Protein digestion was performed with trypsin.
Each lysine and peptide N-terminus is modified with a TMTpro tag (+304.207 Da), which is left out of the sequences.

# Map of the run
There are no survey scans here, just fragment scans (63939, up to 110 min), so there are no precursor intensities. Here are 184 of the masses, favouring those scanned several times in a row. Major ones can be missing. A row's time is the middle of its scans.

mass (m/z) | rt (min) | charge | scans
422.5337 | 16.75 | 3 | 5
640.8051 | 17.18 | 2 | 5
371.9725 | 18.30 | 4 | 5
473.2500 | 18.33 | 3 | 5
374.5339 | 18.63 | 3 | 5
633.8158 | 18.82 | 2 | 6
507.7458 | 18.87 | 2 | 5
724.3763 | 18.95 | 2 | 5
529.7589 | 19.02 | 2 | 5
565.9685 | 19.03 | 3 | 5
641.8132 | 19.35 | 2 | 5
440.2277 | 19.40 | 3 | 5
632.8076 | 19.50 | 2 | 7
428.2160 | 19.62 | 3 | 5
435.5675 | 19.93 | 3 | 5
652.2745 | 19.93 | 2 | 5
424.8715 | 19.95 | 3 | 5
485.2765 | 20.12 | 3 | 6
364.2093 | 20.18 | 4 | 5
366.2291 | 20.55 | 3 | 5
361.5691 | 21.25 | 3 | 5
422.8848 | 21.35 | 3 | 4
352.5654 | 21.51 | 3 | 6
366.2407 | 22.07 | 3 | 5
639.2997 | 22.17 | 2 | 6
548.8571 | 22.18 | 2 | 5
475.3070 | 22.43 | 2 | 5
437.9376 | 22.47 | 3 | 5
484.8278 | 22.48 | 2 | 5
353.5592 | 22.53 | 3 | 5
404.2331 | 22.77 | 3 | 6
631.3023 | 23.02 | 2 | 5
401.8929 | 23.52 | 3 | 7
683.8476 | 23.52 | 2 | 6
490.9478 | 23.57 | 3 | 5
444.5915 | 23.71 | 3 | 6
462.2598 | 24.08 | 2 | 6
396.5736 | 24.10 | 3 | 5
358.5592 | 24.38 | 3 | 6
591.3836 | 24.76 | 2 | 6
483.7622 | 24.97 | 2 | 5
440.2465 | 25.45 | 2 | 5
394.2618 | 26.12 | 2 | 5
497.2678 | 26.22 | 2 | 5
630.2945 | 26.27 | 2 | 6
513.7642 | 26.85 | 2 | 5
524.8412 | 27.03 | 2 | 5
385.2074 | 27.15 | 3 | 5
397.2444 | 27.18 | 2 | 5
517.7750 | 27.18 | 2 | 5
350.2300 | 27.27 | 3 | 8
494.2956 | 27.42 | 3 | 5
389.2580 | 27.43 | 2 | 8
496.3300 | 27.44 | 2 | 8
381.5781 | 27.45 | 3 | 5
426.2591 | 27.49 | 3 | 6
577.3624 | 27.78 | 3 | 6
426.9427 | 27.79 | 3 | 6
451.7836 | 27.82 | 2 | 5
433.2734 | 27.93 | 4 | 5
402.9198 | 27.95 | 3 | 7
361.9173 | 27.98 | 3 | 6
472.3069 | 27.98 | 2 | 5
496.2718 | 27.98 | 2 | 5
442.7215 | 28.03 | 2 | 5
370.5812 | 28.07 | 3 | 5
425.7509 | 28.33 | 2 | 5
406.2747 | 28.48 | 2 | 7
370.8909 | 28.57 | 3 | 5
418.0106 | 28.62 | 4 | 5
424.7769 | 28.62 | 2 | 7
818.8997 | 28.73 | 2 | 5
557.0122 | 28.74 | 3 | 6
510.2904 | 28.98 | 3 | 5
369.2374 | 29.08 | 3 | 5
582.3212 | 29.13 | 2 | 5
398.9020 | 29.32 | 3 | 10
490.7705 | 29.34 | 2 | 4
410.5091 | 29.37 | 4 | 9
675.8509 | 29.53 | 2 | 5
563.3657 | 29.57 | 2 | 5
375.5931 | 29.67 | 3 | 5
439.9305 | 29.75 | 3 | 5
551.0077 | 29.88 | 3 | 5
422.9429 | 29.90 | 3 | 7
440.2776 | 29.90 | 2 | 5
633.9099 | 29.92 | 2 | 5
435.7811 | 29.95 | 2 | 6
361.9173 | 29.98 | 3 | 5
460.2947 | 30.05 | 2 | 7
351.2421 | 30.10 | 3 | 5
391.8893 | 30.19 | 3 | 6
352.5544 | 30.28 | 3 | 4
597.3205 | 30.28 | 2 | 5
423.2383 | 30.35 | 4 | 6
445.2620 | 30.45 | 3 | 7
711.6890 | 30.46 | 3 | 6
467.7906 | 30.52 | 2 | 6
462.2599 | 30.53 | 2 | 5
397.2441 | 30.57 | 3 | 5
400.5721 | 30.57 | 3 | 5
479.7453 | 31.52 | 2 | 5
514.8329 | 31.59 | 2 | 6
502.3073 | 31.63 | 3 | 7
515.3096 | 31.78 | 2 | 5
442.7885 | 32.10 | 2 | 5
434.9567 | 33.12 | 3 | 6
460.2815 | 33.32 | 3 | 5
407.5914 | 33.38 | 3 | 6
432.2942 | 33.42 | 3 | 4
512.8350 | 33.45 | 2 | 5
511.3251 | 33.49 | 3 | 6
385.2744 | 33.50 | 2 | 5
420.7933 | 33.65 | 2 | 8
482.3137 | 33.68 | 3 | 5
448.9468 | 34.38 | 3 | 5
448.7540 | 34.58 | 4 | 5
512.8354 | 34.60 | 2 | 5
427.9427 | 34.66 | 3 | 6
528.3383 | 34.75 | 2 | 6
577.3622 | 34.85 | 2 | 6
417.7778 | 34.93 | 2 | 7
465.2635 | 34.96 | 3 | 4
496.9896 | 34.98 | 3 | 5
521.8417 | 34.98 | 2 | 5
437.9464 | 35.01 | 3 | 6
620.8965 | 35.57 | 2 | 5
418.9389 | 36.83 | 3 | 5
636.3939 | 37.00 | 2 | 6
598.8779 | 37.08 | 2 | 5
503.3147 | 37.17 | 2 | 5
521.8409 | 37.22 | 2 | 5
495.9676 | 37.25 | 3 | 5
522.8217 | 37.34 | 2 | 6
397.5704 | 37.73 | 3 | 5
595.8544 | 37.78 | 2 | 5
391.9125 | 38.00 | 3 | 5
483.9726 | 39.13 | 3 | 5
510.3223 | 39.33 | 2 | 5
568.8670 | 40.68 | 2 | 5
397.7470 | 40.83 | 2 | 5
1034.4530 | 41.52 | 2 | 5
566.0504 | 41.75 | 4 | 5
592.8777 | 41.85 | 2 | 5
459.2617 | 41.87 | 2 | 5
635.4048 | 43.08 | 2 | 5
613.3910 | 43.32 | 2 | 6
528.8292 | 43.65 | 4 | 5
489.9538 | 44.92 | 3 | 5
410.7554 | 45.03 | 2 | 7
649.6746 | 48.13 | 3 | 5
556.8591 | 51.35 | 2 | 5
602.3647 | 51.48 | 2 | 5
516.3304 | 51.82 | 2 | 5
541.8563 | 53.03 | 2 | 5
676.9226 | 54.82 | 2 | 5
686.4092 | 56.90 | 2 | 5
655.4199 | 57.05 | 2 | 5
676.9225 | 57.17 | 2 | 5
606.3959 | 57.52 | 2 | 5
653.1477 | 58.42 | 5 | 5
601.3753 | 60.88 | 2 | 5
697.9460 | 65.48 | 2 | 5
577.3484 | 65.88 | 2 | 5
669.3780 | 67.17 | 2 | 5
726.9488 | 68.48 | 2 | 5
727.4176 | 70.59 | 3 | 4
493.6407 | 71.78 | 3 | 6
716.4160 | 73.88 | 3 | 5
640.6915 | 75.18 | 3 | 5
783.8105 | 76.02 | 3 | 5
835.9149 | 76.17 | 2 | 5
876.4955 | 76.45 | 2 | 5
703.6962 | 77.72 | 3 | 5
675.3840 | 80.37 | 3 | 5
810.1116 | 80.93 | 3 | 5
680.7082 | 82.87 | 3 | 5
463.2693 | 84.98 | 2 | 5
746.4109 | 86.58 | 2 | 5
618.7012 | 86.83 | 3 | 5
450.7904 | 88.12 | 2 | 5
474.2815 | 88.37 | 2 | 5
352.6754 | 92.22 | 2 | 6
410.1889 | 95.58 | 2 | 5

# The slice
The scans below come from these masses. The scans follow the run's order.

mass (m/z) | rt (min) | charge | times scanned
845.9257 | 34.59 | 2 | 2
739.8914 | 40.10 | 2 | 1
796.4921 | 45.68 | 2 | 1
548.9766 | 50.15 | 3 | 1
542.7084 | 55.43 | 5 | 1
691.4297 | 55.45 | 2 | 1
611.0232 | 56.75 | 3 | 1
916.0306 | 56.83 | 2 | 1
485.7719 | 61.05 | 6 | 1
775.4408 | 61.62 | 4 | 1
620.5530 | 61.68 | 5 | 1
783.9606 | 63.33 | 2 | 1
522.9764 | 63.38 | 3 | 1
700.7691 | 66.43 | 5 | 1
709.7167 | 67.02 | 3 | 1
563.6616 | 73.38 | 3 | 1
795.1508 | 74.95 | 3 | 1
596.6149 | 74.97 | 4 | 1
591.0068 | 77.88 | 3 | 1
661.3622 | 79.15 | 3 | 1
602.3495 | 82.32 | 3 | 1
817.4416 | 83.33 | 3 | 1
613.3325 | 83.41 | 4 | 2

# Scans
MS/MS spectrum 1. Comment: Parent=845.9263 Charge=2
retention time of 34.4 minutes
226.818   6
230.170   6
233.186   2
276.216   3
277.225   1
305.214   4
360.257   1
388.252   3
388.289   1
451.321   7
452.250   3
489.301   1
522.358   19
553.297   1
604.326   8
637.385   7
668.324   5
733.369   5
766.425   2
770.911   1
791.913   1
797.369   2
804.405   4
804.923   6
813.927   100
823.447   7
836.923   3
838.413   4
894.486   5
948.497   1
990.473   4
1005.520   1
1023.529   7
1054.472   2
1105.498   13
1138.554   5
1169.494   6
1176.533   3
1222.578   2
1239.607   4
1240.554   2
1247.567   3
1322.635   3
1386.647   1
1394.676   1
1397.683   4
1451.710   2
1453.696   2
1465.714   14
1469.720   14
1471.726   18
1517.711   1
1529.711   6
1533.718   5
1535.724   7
Assignments:
  305.214 tag ion
  451.321 y1
  452.250 b1
  489.301 b2-CH4SO
  522.358 y2
  553.297 b2
  604.326 b3-CH4SO
  637.385 y3
  668.324 b3
  733.369 b4-CH4SO
  766.425 y4
  797.369 b4
  804.405 b5-CH4SO
  813.927 parent-CH4SO++
  823.447 y5
  836.923 parent-H2O++
  894.486 y6
  990.473 b7-CH4SO
  1005.520 y7-H2O
  1023.529 y7
  1054.472 b7
  1105.498 b8-CH4SO
  1138.554 y8
  1169.494 b8
  1176.533 b9-CH4SO
  1222.578 y9-NH3
  1239.607 y9
Suggested sequence: M(+15.99)TDEAGEDAK, 99%

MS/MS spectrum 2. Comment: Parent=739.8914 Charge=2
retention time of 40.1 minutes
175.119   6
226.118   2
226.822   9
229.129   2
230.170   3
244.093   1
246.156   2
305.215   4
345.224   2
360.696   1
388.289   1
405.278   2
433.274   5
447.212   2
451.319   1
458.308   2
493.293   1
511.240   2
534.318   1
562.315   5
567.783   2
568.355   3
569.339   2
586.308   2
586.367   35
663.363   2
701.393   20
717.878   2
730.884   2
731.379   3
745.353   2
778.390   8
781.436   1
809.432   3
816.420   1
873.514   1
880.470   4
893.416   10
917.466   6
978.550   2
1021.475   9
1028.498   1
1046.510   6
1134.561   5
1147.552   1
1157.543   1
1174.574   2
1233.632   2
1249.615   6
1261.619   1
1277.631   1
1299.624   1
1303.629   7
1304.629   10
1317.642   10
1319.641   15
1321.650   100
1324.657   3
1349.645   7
Assignments:
  175.119 y1
  229.129 y2-NH3
  246.156 y2
  305.215 tag ion
  345.224 y3
  405.278 a1
  433.274 b1
  458.308 y4
  534.318 a2
  562.315 b2
  569.339 y5-NH3
  586.367 y5
  663.363 b3
  701.393 y6
  730.884 parent-H2O++
  731.379 parent-NH3++
  778.390 b4
  816.420 y7
  893.416 b5
  917.466 y8
  1021.475 b6
  1028.498 y9-H2O
  1046.510 y9
  1134.561 b7
  1233.632 b8
Suggested sequence: QETDDQLVAR, 99%

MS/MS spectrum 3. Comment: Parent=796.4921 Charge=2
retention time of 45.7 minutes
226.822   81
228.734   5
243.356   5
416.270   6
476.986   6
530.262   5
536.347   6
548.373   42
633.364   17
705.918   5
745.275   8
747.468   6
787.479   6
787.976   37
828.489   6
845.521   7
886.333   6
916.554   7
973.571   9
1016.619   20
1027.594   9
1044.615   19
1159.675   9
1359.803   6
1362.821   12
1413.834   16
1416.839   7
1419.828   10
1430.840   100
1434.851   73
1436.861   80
Assignments:
  548.373 y2
  633.364 b3
  747.468 y5
  787.479 parent-H2O++
  787.976 parent-NH3++
  828.489 b5-NH3
  845.521 b5
  916.554 b6
  973.571 b7
  1016.619 a8
  1027.594 b8-NH3
  1044.615 b8
Suggested sequence: GRDLVAGAPK, 99%

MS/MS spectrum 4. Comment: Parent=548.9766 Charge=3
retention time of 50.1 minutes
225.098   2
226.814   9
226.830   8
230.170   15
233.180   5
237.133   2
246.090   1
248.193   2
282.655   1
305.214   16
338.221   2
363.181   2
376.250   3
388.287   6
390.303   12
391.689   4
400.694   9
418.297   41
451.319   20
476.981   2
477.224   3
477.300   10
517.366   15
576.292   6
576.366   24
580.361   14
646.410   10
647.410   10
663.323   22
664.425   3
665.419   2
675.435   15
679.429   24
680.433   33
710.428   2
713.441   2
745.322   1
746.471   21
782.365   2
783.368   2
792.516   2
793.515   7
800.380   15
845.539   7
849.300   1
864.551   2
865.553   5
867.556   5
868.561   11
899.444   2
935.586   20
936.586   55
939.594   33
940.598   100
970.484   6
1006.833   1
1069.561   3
Assignments:
  305.214 tag ion
  363.181 y3
  376.250 b1
  391.689 y7-H2O++
  400.694 y7++
  477.224 y4
  477.300 b2
  576.292 y5
  576.366 b3
  663.323 y6
  675.435 b4
  746.471 b5
  782.365 y7-H2O
  800.380 y7
  845.539 b6
  899.444 y8
  970.484 y9
  1069.561 y10
Suggested sequence: ATVVAVHSVNMGR, 99%

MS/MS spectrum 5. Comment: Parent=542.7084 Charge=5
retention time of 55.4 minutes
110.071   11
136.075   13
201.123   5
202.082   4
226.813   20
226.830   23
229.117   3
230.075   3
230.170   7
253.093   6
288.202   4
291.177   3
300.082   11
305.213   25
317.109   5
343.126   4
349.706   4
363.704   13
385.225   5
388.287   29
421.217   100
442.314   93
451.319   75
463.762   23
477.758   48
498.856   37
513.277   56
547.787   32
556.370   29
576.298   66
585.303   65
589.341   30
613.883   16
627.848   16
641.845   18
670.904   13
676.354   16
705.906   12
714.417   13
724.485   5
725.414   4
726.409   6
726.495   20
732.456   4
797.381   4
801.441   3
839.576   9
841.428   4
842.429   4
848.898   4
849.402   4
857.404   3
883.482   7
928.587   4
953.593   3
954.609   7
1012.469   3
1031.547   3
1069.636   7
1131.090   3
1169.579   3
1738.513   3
Assignments:
  110.071 imm. H
  201.123 internal-IS
  202.082 internal-SN
  229.117 internal-DL
  230.075 internal-ND
  253.093 internal-HD
  305.213 tag ion
  317.109 internal-SND
  363.704 b3++
  421.217 b4++
  442.314 y2++
  451.319 y1
  477.758 b5++
  498.856 y3++
  513.277 b6++
  547.787 b7-H2O++
  556.370 y4++
  576.298 b8-H2O++
  585.303 b8++
  589.341 b2
  613.883 y5++
  641.845 b9++
  670.904 y6++
  676.354 b10-H2O++
  705.906 y7-NH3++
  714.417 y7++
  841.428 b4
  842.429 b4 M+1
  848.898 b13-NH3++
  849.402 b13-NH3++ M+1
  857.404 b13++
Suggested sequence: FHHDLASGISNDDLKK, 99%

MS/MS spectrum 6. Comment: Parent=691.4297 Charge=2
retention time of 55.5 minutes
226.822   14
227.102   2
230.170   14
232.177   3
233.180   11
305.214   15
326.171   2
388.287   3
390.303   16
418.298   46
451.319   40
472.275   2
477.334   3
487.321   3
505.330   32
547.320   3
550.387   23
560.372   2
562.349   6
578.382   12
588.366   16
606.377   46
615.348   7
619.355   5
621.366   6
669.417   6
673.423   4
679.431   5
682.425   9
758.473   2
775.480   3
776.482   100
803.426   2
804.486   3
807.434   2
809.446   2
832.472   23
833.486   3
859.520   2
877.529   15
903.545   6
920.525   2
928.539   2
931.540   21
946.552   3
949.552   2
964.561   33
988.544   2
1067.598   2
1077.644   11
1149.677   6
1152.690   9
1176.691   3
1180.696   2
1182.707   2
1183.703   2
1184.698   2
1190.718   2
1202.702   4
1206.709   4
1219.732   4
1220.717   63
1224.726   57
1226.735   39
Assignments:
  227.102 internal-PE
  305.214 tag ion
  326.171 internal-PEV
  390.303 a1
  418.298 b1
  451.319 y1
  477.334 a2
  487.321 b2-H2O
  505.330 b2
  550.387 y2
  578.382 a3
  588.366 b3-H2O
  606.377 b3
  679.431 y3
  682.425 parent-H2O++
  758.473 y4-H2O
  776.482 y4
  832.472 b5
  859.520 y5-H2O
  877.529 y5
  903.545 a6
  931.540 b6
  946.552 y6-H2O
  964.561 y6
Suggested sequence: LSTPEVK, 99%

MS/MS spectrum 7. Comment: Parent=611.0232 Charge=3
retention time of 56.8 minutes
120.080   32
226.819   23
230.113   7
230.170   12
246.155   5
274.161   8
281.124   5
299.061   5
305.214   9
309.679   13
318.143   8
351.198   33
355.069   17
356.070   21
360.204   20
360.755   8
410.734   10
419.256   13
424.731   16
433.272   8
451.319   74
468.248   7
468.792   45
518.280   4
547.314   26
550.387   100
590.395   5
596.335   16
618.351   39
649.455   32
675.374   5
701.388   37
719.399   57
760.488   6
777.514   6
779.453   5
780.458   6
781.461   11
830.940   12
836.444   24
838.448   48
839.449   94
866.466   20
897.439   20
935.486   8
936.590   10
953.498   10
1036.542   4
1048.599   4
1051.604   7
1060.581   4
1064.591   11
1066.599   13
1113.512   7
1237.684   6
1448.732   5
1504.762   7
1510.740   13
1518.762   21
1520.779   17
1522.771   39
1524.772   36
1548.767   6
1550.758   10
Assignments:
  120.080 imm. F
  305.214 tag ion
  419.256 b1
  451.319 y1
  547.314 b2
  550.387 y2
  618.351 b3
  649.455 y3
  701.388 b4-H2O
  719.399 b4
  760.488 y4-NH3
  777.514 y4
  866.466 b5
  935.486 b6-H2O
  953.498 b6
  1036.542 b7-H2O
Suggested sequence: NQATFSTQVVK, 99%

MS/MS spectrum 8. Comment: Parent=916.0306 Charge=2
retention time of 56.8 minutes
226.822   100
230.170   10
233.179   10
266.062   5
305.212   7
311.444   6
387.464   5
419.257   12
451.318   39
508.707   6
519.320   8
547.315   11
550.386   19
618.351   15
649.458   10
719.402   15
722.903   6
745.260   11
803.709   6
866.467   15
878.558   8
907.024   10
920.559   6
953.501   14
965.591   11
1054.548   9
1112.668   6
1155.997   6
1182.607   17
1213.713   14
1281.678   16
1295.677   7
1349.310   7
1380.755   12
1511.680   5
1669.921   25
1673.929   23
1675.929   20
The same neutral mass as scan 7, at another charge and at about the same time. Shared peaks include scan 7's b2, b3, b4, b5, b6, y1, y2 and y3.
Assignments:
  305.212 tag ion
  419.257 b1
  451.318 y1
  519.320 a2
  547.315 b2
  550.386 y2
  618.351 b3
  649.458 y3
  719.402 b4
  866.467 b5
  878.558 y5
  907.024 parent-H2O++
  953.501 b6
  965.591 y6
  1054.548 b7
  1112.668 y7
  1182.607 b8
  1213.713 y8
  1281.678 b9
  1380.755 b10
Suggested sequence: NQATFSTQVVK, 99%

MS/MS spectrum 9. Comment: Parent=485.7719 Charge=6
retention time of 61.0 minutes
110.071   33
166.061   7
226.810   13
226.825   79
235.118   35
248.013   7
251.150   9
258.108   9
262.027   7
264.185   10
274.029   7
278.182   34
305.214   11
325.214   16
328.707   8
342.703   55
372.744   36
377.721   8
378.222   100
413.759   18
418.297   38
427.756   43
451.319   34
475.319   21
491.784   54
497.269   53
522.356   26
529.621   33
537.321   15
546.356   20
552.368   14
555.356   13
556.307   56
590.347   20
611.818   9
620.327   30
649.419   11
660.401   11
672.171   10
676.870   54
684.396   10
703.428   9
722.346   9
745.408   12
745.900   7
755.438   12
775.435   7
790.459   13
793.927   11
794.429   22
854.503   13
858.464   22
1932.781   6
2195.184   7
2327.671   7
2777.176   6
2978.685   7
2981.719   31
Assignments:
  110.071 imm. H
  235.118 internal-PH
  251.150 internal-HL
  258.108 internal-QE
  278.182 b2++
  305.214 tag ion
  342.703 b3++
  372.744 y3++
  378.222 b4++
  418.297 b1
  427.756 b5++
  491.784 b6++
  497.269 y9+++
  529.621 y10+++
  555.356 b2
  556.307 b7++
  611.818 y7-NH3++
  620.327 y7++
  676.870 y8++
  684.396 b3
  755.438 b4
  793.927 y10++
  854.503 b5
Suggested sequence: LHEAVQEIVPHLNEHDHKR, 99%

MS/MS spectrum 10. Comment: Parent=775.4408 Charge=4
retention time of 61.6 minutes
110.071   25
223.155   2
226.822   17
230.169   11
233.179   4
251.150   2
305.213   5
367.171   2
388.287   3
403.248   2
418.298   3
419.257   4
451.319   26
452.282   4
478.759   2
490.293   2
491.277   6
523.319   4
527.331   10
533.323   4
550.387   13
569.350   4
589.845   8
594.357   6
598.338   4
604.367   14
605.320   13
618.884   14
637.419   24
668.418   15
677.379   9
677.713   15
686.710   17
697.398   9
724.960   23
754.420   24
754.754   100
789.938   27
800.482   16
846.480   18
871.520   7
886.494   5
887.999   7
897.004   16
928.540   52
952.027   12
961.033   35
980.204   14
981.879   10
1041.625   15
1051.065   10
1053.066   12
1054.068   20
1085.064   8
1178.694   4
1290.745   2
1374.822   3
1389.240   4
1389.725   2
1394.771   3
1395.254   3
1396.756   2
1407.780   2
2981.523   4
Assignments:
  110.071 imm. H
  223.155 internal-HI-CO
  251.150 internal-HI
  305.213 tag ion
  367.171 internal-TQH
  419.257 b1
  451.319 y1
  490.293 b2
  550.387 y2
  589.845 y8++
  604.367 b6++
  605.320 b3
  637.419 y3
  686.710 b15+++
  697.398 b8++
  789.938 b11++
  800.482 y4
  846.480 b12++
  871.520 y5
  887.999 b13-H2O++
  897.004 b13++
  928.540 y6
  952.027 b14-H2O++
  961.033 b14++
  1041.625 y7
  1407.780 y10
Suggested sequence: NADVAKGEAGGITQHIGAYSVK, 99%

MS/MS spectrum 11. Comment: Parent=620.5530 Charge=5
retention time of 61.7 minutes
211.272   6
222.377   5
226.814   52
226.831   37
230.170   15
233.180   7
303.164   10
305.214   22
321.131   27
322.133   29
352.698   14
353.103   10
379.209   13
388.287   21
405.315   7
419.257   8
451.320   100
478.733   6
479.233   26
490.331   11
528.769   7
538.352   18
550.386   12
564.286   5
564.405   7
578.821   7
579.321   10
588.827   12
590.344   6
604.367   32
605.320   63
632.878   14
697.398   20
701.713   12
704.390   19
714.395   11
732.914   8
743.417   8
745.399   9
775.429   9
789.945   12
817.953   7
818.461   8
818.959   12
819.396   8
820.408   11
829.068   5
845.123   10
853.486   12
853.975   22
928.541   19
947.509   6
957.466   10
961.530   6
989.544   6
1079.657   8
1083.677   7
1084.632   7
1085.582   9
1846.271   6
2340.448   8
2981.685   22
Same neutral mass as scan 10, in a different charge state and at about the same time. The peaks in common include that scan's b1, b3, b6++, b8++, b11++, y1, y2 and y6.
Assignments:
  305.214 tag ion
  379.209 internal-QHI
  419.257 b1
  451.320 y1
  550.386 y2
  604.367 b6++
  605.320 b3
  632.878 b7++
  697.398 b8++
  704.390 b4
  732.914 b9++
  743.417 b17+++
  775.429 b5
  789.945 b11++
  817.953 y13++
  818.461 y13++ M+1
  818.959 y13++ M+2
  853.486 y14++
  928.541 y6
Suggested sequence: NADVAKGEAGGITQHIGAYSVK, 99%

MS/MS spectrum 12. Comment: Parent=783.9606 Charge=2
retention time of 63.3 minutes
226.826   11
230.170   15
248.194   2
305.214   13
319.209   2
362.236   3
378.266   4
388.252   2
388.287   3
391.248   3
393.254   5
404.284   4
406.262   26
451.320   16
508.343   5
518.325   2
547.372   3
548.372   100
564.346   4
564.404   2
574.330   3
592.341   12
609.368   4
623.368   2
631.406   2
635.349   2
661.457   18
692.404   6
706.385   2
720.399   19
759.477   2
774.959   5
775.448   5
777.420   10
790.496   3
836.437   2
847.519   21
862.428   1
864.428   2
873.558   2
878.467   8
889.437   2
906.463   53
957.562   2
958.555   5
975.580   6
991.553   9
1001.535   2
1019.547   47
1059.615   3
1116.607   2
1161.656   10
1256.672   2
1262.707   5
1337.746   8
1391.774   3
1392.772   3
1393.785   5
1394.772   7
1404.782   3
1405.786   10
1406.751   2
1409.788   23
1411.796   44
Assignments:
  305.214 tag ion
  378.266 a1
  406.262 b1
  451.320 y1
  548.372 y2
  564.346 a2
  574.330 b2-H2O
  592.341 b2
  661.457 y3
  692.404 a3
  720.399 b3
  774.959 parent-H2O++
  775.448 parent-NH3++
  777.420 b4
  790.496 y4
  847.519 y5
  878.467 a5
  889.437 b5-NH3
  906.463 b5
  957.562 y6-H2O
  958.555 y6-NH3
  975.580 y6
  991.553 a6
  1001.535 b6-H2O
  1019.547 b6
  1116.607 b7
  1161.656 y7
Suggested sequence: TWQGELPK, 99%

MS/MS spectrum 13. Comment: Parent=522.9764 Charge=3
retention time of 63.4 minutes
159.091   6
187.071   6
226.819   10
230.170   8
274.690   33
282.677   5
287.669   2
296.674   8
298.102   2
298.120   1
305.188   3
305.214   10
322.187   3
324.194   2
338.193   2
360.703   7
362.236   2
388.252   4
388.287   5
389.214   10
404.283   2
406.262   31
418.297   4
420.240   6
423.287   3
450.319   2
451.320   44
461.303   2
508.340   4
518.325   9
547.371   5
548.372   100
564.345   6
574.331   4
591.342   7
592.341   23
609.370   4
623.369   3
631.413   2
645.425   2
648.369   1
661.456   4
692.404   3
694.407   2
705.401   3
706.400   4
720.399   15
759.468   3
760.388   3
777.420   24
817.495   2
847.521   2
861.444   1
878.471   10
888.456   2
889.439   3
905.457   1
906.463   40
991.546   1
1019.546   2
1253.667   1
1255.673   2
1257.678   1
Same neutral mass as scan 12, in a different charge state and at about the same time. Shared peaks include that scan's b3, b4, b5, b6, y1, y2, y3 and y5.
Assignments:
  159.091 imm. W
  187.071 internal-GE
  274.690 y2++
  305.214 tag ion
  406.262 b1
  451.320 y1
  548.372 y2
  564.345 a2
  574.331 b2-H2O
  592.341 b2
  661.456 y3
  692.404 a3
  720.399 b3
  760.388 b4-NH3
  777.420 b4
  847.521 y5
  878.471 a5
  888.456 b5-H2O
  889.439 b5-NH3
  906.463 b5
  991.546 a6
  1019.546 b6
Suggested sequence: TWQGELPK, 99%
Likely interfering peptide: VNIQIADGK (3+), giving y2 508.340, b2 518.325, y3 623.369, b3 631.413, y4 694.407, b4 759.468

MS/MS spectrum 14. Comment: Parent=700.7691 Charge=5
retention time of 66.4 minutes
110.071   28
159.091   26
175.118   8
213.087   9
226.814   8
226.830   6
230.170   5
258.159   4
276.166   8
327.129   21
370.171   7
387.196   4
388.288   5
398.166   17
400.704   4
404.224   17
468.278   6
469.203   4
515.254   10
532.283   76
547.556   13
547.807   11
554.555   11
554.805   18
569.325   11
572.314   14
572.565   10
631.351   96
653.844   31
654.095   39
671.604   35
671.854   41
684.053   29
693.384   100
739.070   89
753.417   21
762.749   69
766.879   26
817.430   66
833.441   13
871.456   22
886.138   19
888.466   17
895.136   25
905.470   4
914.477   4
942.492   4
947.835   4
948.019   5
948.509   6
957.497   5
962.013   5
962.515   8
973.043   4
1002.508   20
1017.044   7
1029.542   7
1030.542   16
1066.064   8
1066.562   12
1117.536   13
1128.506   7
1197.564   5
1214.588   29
Assignments:
  110.071 imm. H
  159.091 imm. W
  175.118 y1
  213.087 internal-PD
  258.159 y2-H2O
  276.166 y2
  327.129 internal-PDN
  387.196 y3-NH3
  398.166 internal-APDN
  400.704 y6-NH3++
  404.224 y3
  468.278 b1
  515.254 y4-NH3
  532.283 y4
  569.325 b2
  631.351 y5
  693.384 b12+++
  739.070 b13+++
  762.749 b14+++
  766.879 b10++
  817.430 y6
  833.441 b16+++
  871.456 b17+++
  888.466 y7
  895.136 b18+++
  1002.508 y8
  1117.536 y9
  1197.564 y10-NH3
  1214.588 y10
Suggested sequence: YTITFSRDEDKLHAPDNAWVQQTR, 99%

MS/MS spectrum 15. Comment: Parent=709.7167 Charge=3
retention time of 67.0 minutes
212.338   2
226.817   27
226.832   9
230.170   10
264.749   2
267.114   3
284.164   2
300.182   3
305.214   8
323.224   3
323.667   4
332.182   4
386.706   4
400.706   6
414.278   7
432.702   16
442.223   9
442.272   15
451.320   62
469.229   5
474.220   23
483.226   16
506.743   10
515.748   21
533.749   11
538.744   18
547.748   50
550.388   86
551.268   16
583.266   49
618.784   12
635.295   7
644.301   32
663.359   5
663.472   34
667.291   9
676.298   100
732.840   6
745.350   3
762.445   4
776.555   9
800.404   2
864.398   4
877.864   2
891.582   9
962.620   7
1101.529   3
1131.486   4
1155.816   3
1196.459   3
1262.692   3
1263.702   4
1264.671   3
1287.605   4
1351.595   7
Assignments:
  305.214 tag ion
  323.667 b3++
  414.278 a1
  432.702 b4++
  442.272 b1
  451.320 y1
  474.220 b5-H2O++
  483.226 b5++
  538.744 b6-H2O++
  547.748 b6++
  550.388 y2
  583.266 b7++
  618.784 b8++
  663.472 y3
  667.291 b9-H2O++
  676.298 b9++
  732.840 b10++
  776.555 y4
  800.404 b4-CH4SO
  864.398 b4
  891.582 y5
  962.620 y6
  1101.529 b7-CH4SO
  1351.595 b9
Suggested sequence: HM(+15.99)GW(+31.99)TEAADLIVK, 90%

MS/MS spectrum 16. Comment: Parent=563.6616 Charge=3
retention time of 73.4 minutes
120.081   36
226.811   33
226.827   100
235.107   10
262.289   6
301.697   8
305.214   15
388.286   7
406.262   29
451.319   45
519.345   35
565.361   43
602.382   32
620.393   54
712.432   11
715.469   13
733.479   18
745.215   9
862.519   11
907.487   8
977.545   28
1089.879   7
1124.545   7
Assignments:
  120.081 imm. F
  305.214 tag ion
  406.262 b1
  451.319 y1
  519.345 b2
  565.361 y2
  602.382 b3-H2O
  620.393 b3
  712.432 y3
  715.469 b4-H2O
  733.479 b4
  862.519 b5
  977.545 b6
Suggested sequence: TITLEDFNK, 99%

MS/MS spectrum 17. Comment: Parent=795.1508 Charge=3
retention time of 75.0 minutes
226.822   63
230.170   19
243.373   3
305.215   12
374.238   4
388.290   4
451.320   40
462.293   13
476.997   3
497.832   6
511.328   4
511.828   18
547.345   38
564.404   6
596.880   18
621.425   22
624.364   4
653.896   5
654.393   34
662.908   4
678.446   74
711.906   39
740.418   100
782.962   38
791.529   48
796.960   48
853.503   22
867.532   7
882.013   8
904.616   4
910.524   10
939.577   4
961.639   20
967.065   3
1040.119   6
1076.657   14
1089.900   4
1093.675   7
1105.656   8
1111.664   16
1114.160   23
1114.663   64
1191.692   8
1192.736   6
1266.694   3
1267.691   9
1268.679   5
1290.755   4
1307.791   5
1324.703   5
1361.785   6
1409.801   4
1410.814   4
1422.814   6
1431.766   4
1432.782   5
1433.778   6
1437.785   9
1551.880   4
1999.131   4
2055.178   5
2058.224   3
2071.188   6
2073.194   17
Assignments:
  305.215 tag ion
  451.320 y1
  462.293 b3++
  511.828 b4++
  547.345 b5++
  564.404 y2
  596.880 b6++
  621.425 y3
  654.393 b7++
  678.446 y4
  711.906 b8++
  740.418 b9++
  791.529 y5
  796.960 b10++
  853.503 b11++
  882.013 b12++
  904.616 y6
  910.524 b13++
  961.639 y7
  967.065 b14++
  1076.657 y8
  1093.675 b5
  1191.692 y9
  1290.755 y10
  1307.791 b7
  1361.785 y11
  1422.814 b8
Suggested sequence: GKEVAVDDGILGGLK, 99%

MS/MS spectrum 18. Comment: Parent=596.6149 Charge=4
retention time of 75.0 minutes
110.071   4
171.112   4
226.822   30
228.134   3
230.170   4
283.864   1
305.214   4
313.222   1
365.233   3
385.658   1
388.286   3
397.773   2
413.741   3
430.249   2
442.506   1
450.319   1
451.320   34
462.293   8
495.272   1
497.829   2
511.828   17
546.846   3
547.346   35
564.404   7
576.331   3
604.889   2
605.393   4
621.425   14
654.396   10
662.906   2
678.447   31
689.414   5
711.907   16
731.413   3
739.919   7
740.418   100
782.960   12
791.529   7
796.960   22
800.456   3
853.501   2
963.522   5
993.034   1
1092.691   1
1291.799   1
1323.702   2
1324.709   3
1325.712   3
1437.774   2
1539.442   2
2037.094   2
Same neutral mass as scan 17, at another charge and at about the same time. Shared peaks include scan 17's b9++, b10++, b11++, y1, y2, y3, y4 and y5.
Assignments:
  171.112 internal-VA
  228.134 internal-LGG
  305.214 tag ion
  397.773 b2++
  451.320 y1
  462.293 b3++
  511.828 b4++
  547.346 b5++
  564.404 y2
  621.425 y3
  654.396 b7++
  678.447 y4
  711.907 b8++
  731.413 b9-H2O++
  740.418 b9++
  791.529 y5
  796.960 b10++
  853.501 b11++
Suggested sequence: GKEVAVDDGILGGLK, 99%
Likely interfering peptide: AEAIHYIGDLVQR (3+), giving b3 576.331, b4 689.414, y7 800.456, y8 963.522

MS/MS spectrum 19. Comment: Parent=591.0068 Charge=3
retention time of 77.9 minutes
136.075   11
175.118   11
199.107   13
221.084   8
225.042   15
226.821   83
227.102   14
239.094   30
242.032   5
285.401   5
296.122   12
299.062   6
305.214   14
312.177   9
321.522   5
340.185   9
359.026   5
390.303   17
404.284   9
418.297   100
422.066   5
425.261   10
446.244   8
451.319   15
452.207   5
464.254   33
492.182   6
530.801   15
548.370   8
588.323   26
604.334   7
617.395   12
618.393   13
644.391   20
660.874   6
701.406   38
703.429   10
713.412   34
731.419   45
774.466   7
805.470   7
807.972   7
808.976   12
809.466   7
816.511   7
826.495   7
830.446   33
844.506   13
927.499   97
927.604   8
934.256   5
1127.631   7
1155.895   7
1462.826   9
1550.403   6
Assignments:
  136.075 imm. Y
  175.118 y1
  199.107 internal-PE-CO
  227.102 internal-PE
  305.214 tag ion
  312.177 y2
  340.185 internal-LPE
  390.303 a1
  418.297 b1
  425.261 y3
  464.254 y7++
  588.323 y4
  644.391 b3
  701.406 y5
  703.429 a4
  713.412 b4-H2O
  731.419 b4
  816.511 a5
  826.495 b5-H2O
  830.446 y6
  844.506 b5
  927.499 y7
Suggested sequence: LPESLPEIYLHR, 99%

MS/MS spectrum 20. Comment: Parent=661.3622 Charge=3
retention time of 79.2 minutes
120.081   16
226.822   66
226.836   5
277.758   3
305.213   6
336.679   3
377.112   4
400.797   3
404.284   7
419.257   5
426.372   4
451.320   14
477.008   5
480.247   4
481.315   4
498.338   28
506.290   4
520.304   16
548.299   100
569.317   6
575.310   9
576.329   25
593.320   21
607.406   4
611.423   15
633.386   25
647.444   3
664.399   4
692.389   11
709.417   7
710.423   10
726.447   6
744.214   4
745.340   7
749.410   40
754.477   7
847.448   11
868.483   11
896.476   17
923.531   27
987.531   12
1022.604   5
Assignments:
  120.081 imm. F
  305.213 tag ion
  377.112 internal-GGM(+15.99)D
  481.315 y4-NH3
  498.338 y4
  506.290 b2
  575.310 b3-H2O
  593.320 b3
  611.423 y5
  692.389 b4
  709.417 y6-NH3
  726.447 y6
  749.410 b5
  868.483 a6
  896.476 b6
  923.531 y9-CH4SO
  987.531 y9
  1022.604 y10-CH4SO
Suggested sequence: SNSVGFVGGM(+15.99)DIPLIR, 99%

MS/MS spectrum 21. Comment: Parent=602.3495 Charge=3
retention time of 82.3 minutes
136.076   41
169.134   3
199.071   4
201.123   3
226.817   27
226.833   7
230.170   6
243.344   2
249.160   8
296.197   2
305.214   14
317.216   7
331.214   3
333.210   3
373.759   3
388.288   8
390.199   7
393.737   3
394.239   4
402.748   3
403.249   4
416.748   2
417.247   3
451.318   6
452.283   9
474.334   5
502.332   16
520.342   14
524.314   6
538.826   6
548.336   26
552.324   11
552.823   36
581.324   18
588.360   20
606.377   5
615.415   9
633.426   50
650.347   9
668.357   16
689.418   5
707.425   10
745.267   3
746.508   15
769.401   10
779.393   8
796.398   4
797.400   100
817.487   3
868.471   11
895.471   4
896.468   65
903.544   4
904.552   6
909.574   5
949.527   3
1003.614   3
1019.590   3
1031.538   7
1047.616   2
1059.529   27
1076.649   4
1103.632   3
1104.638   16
Assignments:
  136.076 imm. Y
  296.197 internal-ILS(-18.01)
  305.214 tag ion
  317.216 y3++
  373.759 y4++
  451.318 y1
  452.283 b1
  502.332 y2-H2O
  520.342 y2
  581.324 b2
  615.415 y3-H2O
  633.426 y3
  650.347 b3-H2O
  668.357 b3
  746.508 y4
  769.401 a4
  779.393 b4-H2O
  797.400 b4
  868.471 a5
  896.468 b5
  909.574 y5
  1031.538 a6
  1059.529 b6
Suggested sequence: FESEVYILS(-18.01)K, 90%

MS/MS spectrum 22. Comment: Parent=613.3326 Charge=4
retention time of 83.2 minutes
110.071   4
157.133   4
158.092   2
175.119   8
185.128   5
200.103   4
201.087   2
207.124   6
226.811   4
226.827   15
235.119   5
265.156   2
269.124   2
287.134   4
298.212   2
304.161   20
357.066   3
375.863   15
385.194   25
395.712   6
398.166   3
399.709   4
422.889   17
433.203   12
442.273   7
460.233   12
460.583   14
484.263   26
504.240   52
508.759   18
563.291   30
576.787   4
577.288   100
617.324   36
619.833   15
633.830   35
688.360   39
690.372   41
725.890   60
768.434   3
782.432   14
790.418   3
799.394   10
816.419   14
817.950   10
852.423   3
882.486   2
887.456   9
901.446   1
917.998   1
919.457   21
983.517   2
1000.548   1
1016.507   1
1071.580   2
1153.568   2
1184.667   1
Assignments:
  110.071 imm. H
  157.133 internal-LA-CO
  158.092 y1-NH3
  175.119 y1
  185.128 internal-LA
  200.103 internal-AQ
  201.087 internal-AE
  207.124 internal-PH-CO
  235.119 internal-PH
  265.156 b2++
  287.134 y2-NH3
  298.212 internal-ILA
  304.161 y2
  385.194 b7+++
  395.712 b4++
  399.709 y7-H2O++
  422.889 b8+++
  433.203 y3
  442.273 b1
  460.233 b5++
  460.583 b9+++
  484.263 b10+++
  504.240 y4
  508.759 b6++
  577.288 b7++
  617.324 y5
  633.830 b8++
  688.360 y6
  690.372 b9++
  725.890 b10++
  782.432 b11++
  790.418 b4
  799.394 y7-NH3
  816.419 y7
  817.950 b12++
  887.456 y8
  901.446 b5-H2O
  919.457 b5
  983.517 y9-NH3
  1000.548 y9
  1016.507 b6
  1071.580 y10
  1153.568 b7
  1184.667 y11
Suggested sequence: HSFNEPHILAIAQAIAEER, 99%

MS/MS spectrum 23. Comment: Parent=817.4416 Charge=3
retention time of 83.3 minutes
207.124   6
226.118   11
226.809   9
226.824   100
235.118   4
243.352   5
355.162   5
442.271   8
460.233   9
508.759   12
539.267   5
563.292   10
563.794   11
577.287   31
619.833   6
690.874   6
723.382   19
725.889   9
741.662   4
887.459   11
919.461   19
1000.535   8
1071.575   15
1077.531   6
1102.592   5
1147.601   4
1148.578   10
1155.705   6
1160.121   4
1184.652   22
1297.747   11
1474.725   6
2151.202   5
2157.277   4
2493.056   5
Same neutral mass as scan 22, at another charge and at about the same time. Recurring here: scan 22's b5++, b6++, b7++, b10++, y8, y9, y10 and y11.
Assignments:
  442.271 b1
  460.233 b5++
  508.759 b6++
  577.287 b7++
  725.889 b10++
  887.459 y8
  919.461 b5
  1000.535 y9
  1071.575 y10
  1184.652 y11
  1297.747 y12
Suggested sequence: HSFNEPHILAIAQAIAEER, 90%

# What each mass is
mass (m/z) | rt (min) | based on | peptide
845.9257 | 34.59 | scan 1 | M(+15.99)TDEAGEDAK
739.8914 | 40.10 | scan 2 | QETDDQLVAR
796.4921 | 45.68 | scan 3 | GRDLVAGAPK
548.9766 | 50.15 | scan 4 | ATVVAVHSVNMGR
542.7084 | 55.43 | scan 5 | FHHDLASGISNDDLKK
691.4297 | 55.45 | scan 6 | LSTPEVK
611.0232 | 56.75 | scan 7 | NQATFSTQVVK
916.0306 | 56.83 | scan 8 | NQATFSTQVVK
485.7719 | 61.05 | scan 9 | LHEAVQEIVPHLNEHDHKR
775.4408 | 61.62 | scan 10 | NADVAKGEAGGITQHIGAYSVK
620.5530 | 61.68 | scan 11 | NADVAKGEAGGITQHIGAYSVK
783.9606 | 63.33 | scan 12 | TWQGELPK
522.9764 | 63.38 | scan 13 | TWQGELPK
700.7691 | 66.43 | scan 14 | YTITFSRDEDKLHAPDNAWVQQTR
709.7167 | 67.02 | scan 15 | HM(+15.99)GW(+31.99)TEAADLIVK
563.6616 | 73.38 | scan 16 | TITLEDFNK
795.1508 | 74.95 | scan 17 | GKEVAVDDGILGGLK
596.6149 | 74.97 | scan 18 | GKEVAVDDGILGGLK
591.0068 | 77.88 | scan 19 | LPESLPEIYLHR
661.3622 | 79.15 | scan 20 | SNSVGFVGGM(+15.99)DIPLIR
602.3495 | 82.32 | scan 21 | FESEVYILS(-18.01)K
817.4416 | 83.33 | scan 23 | HSFNEPHILAIAQAIAEER
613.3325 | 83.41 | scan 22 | HSFNEPHILAIAQAIAEER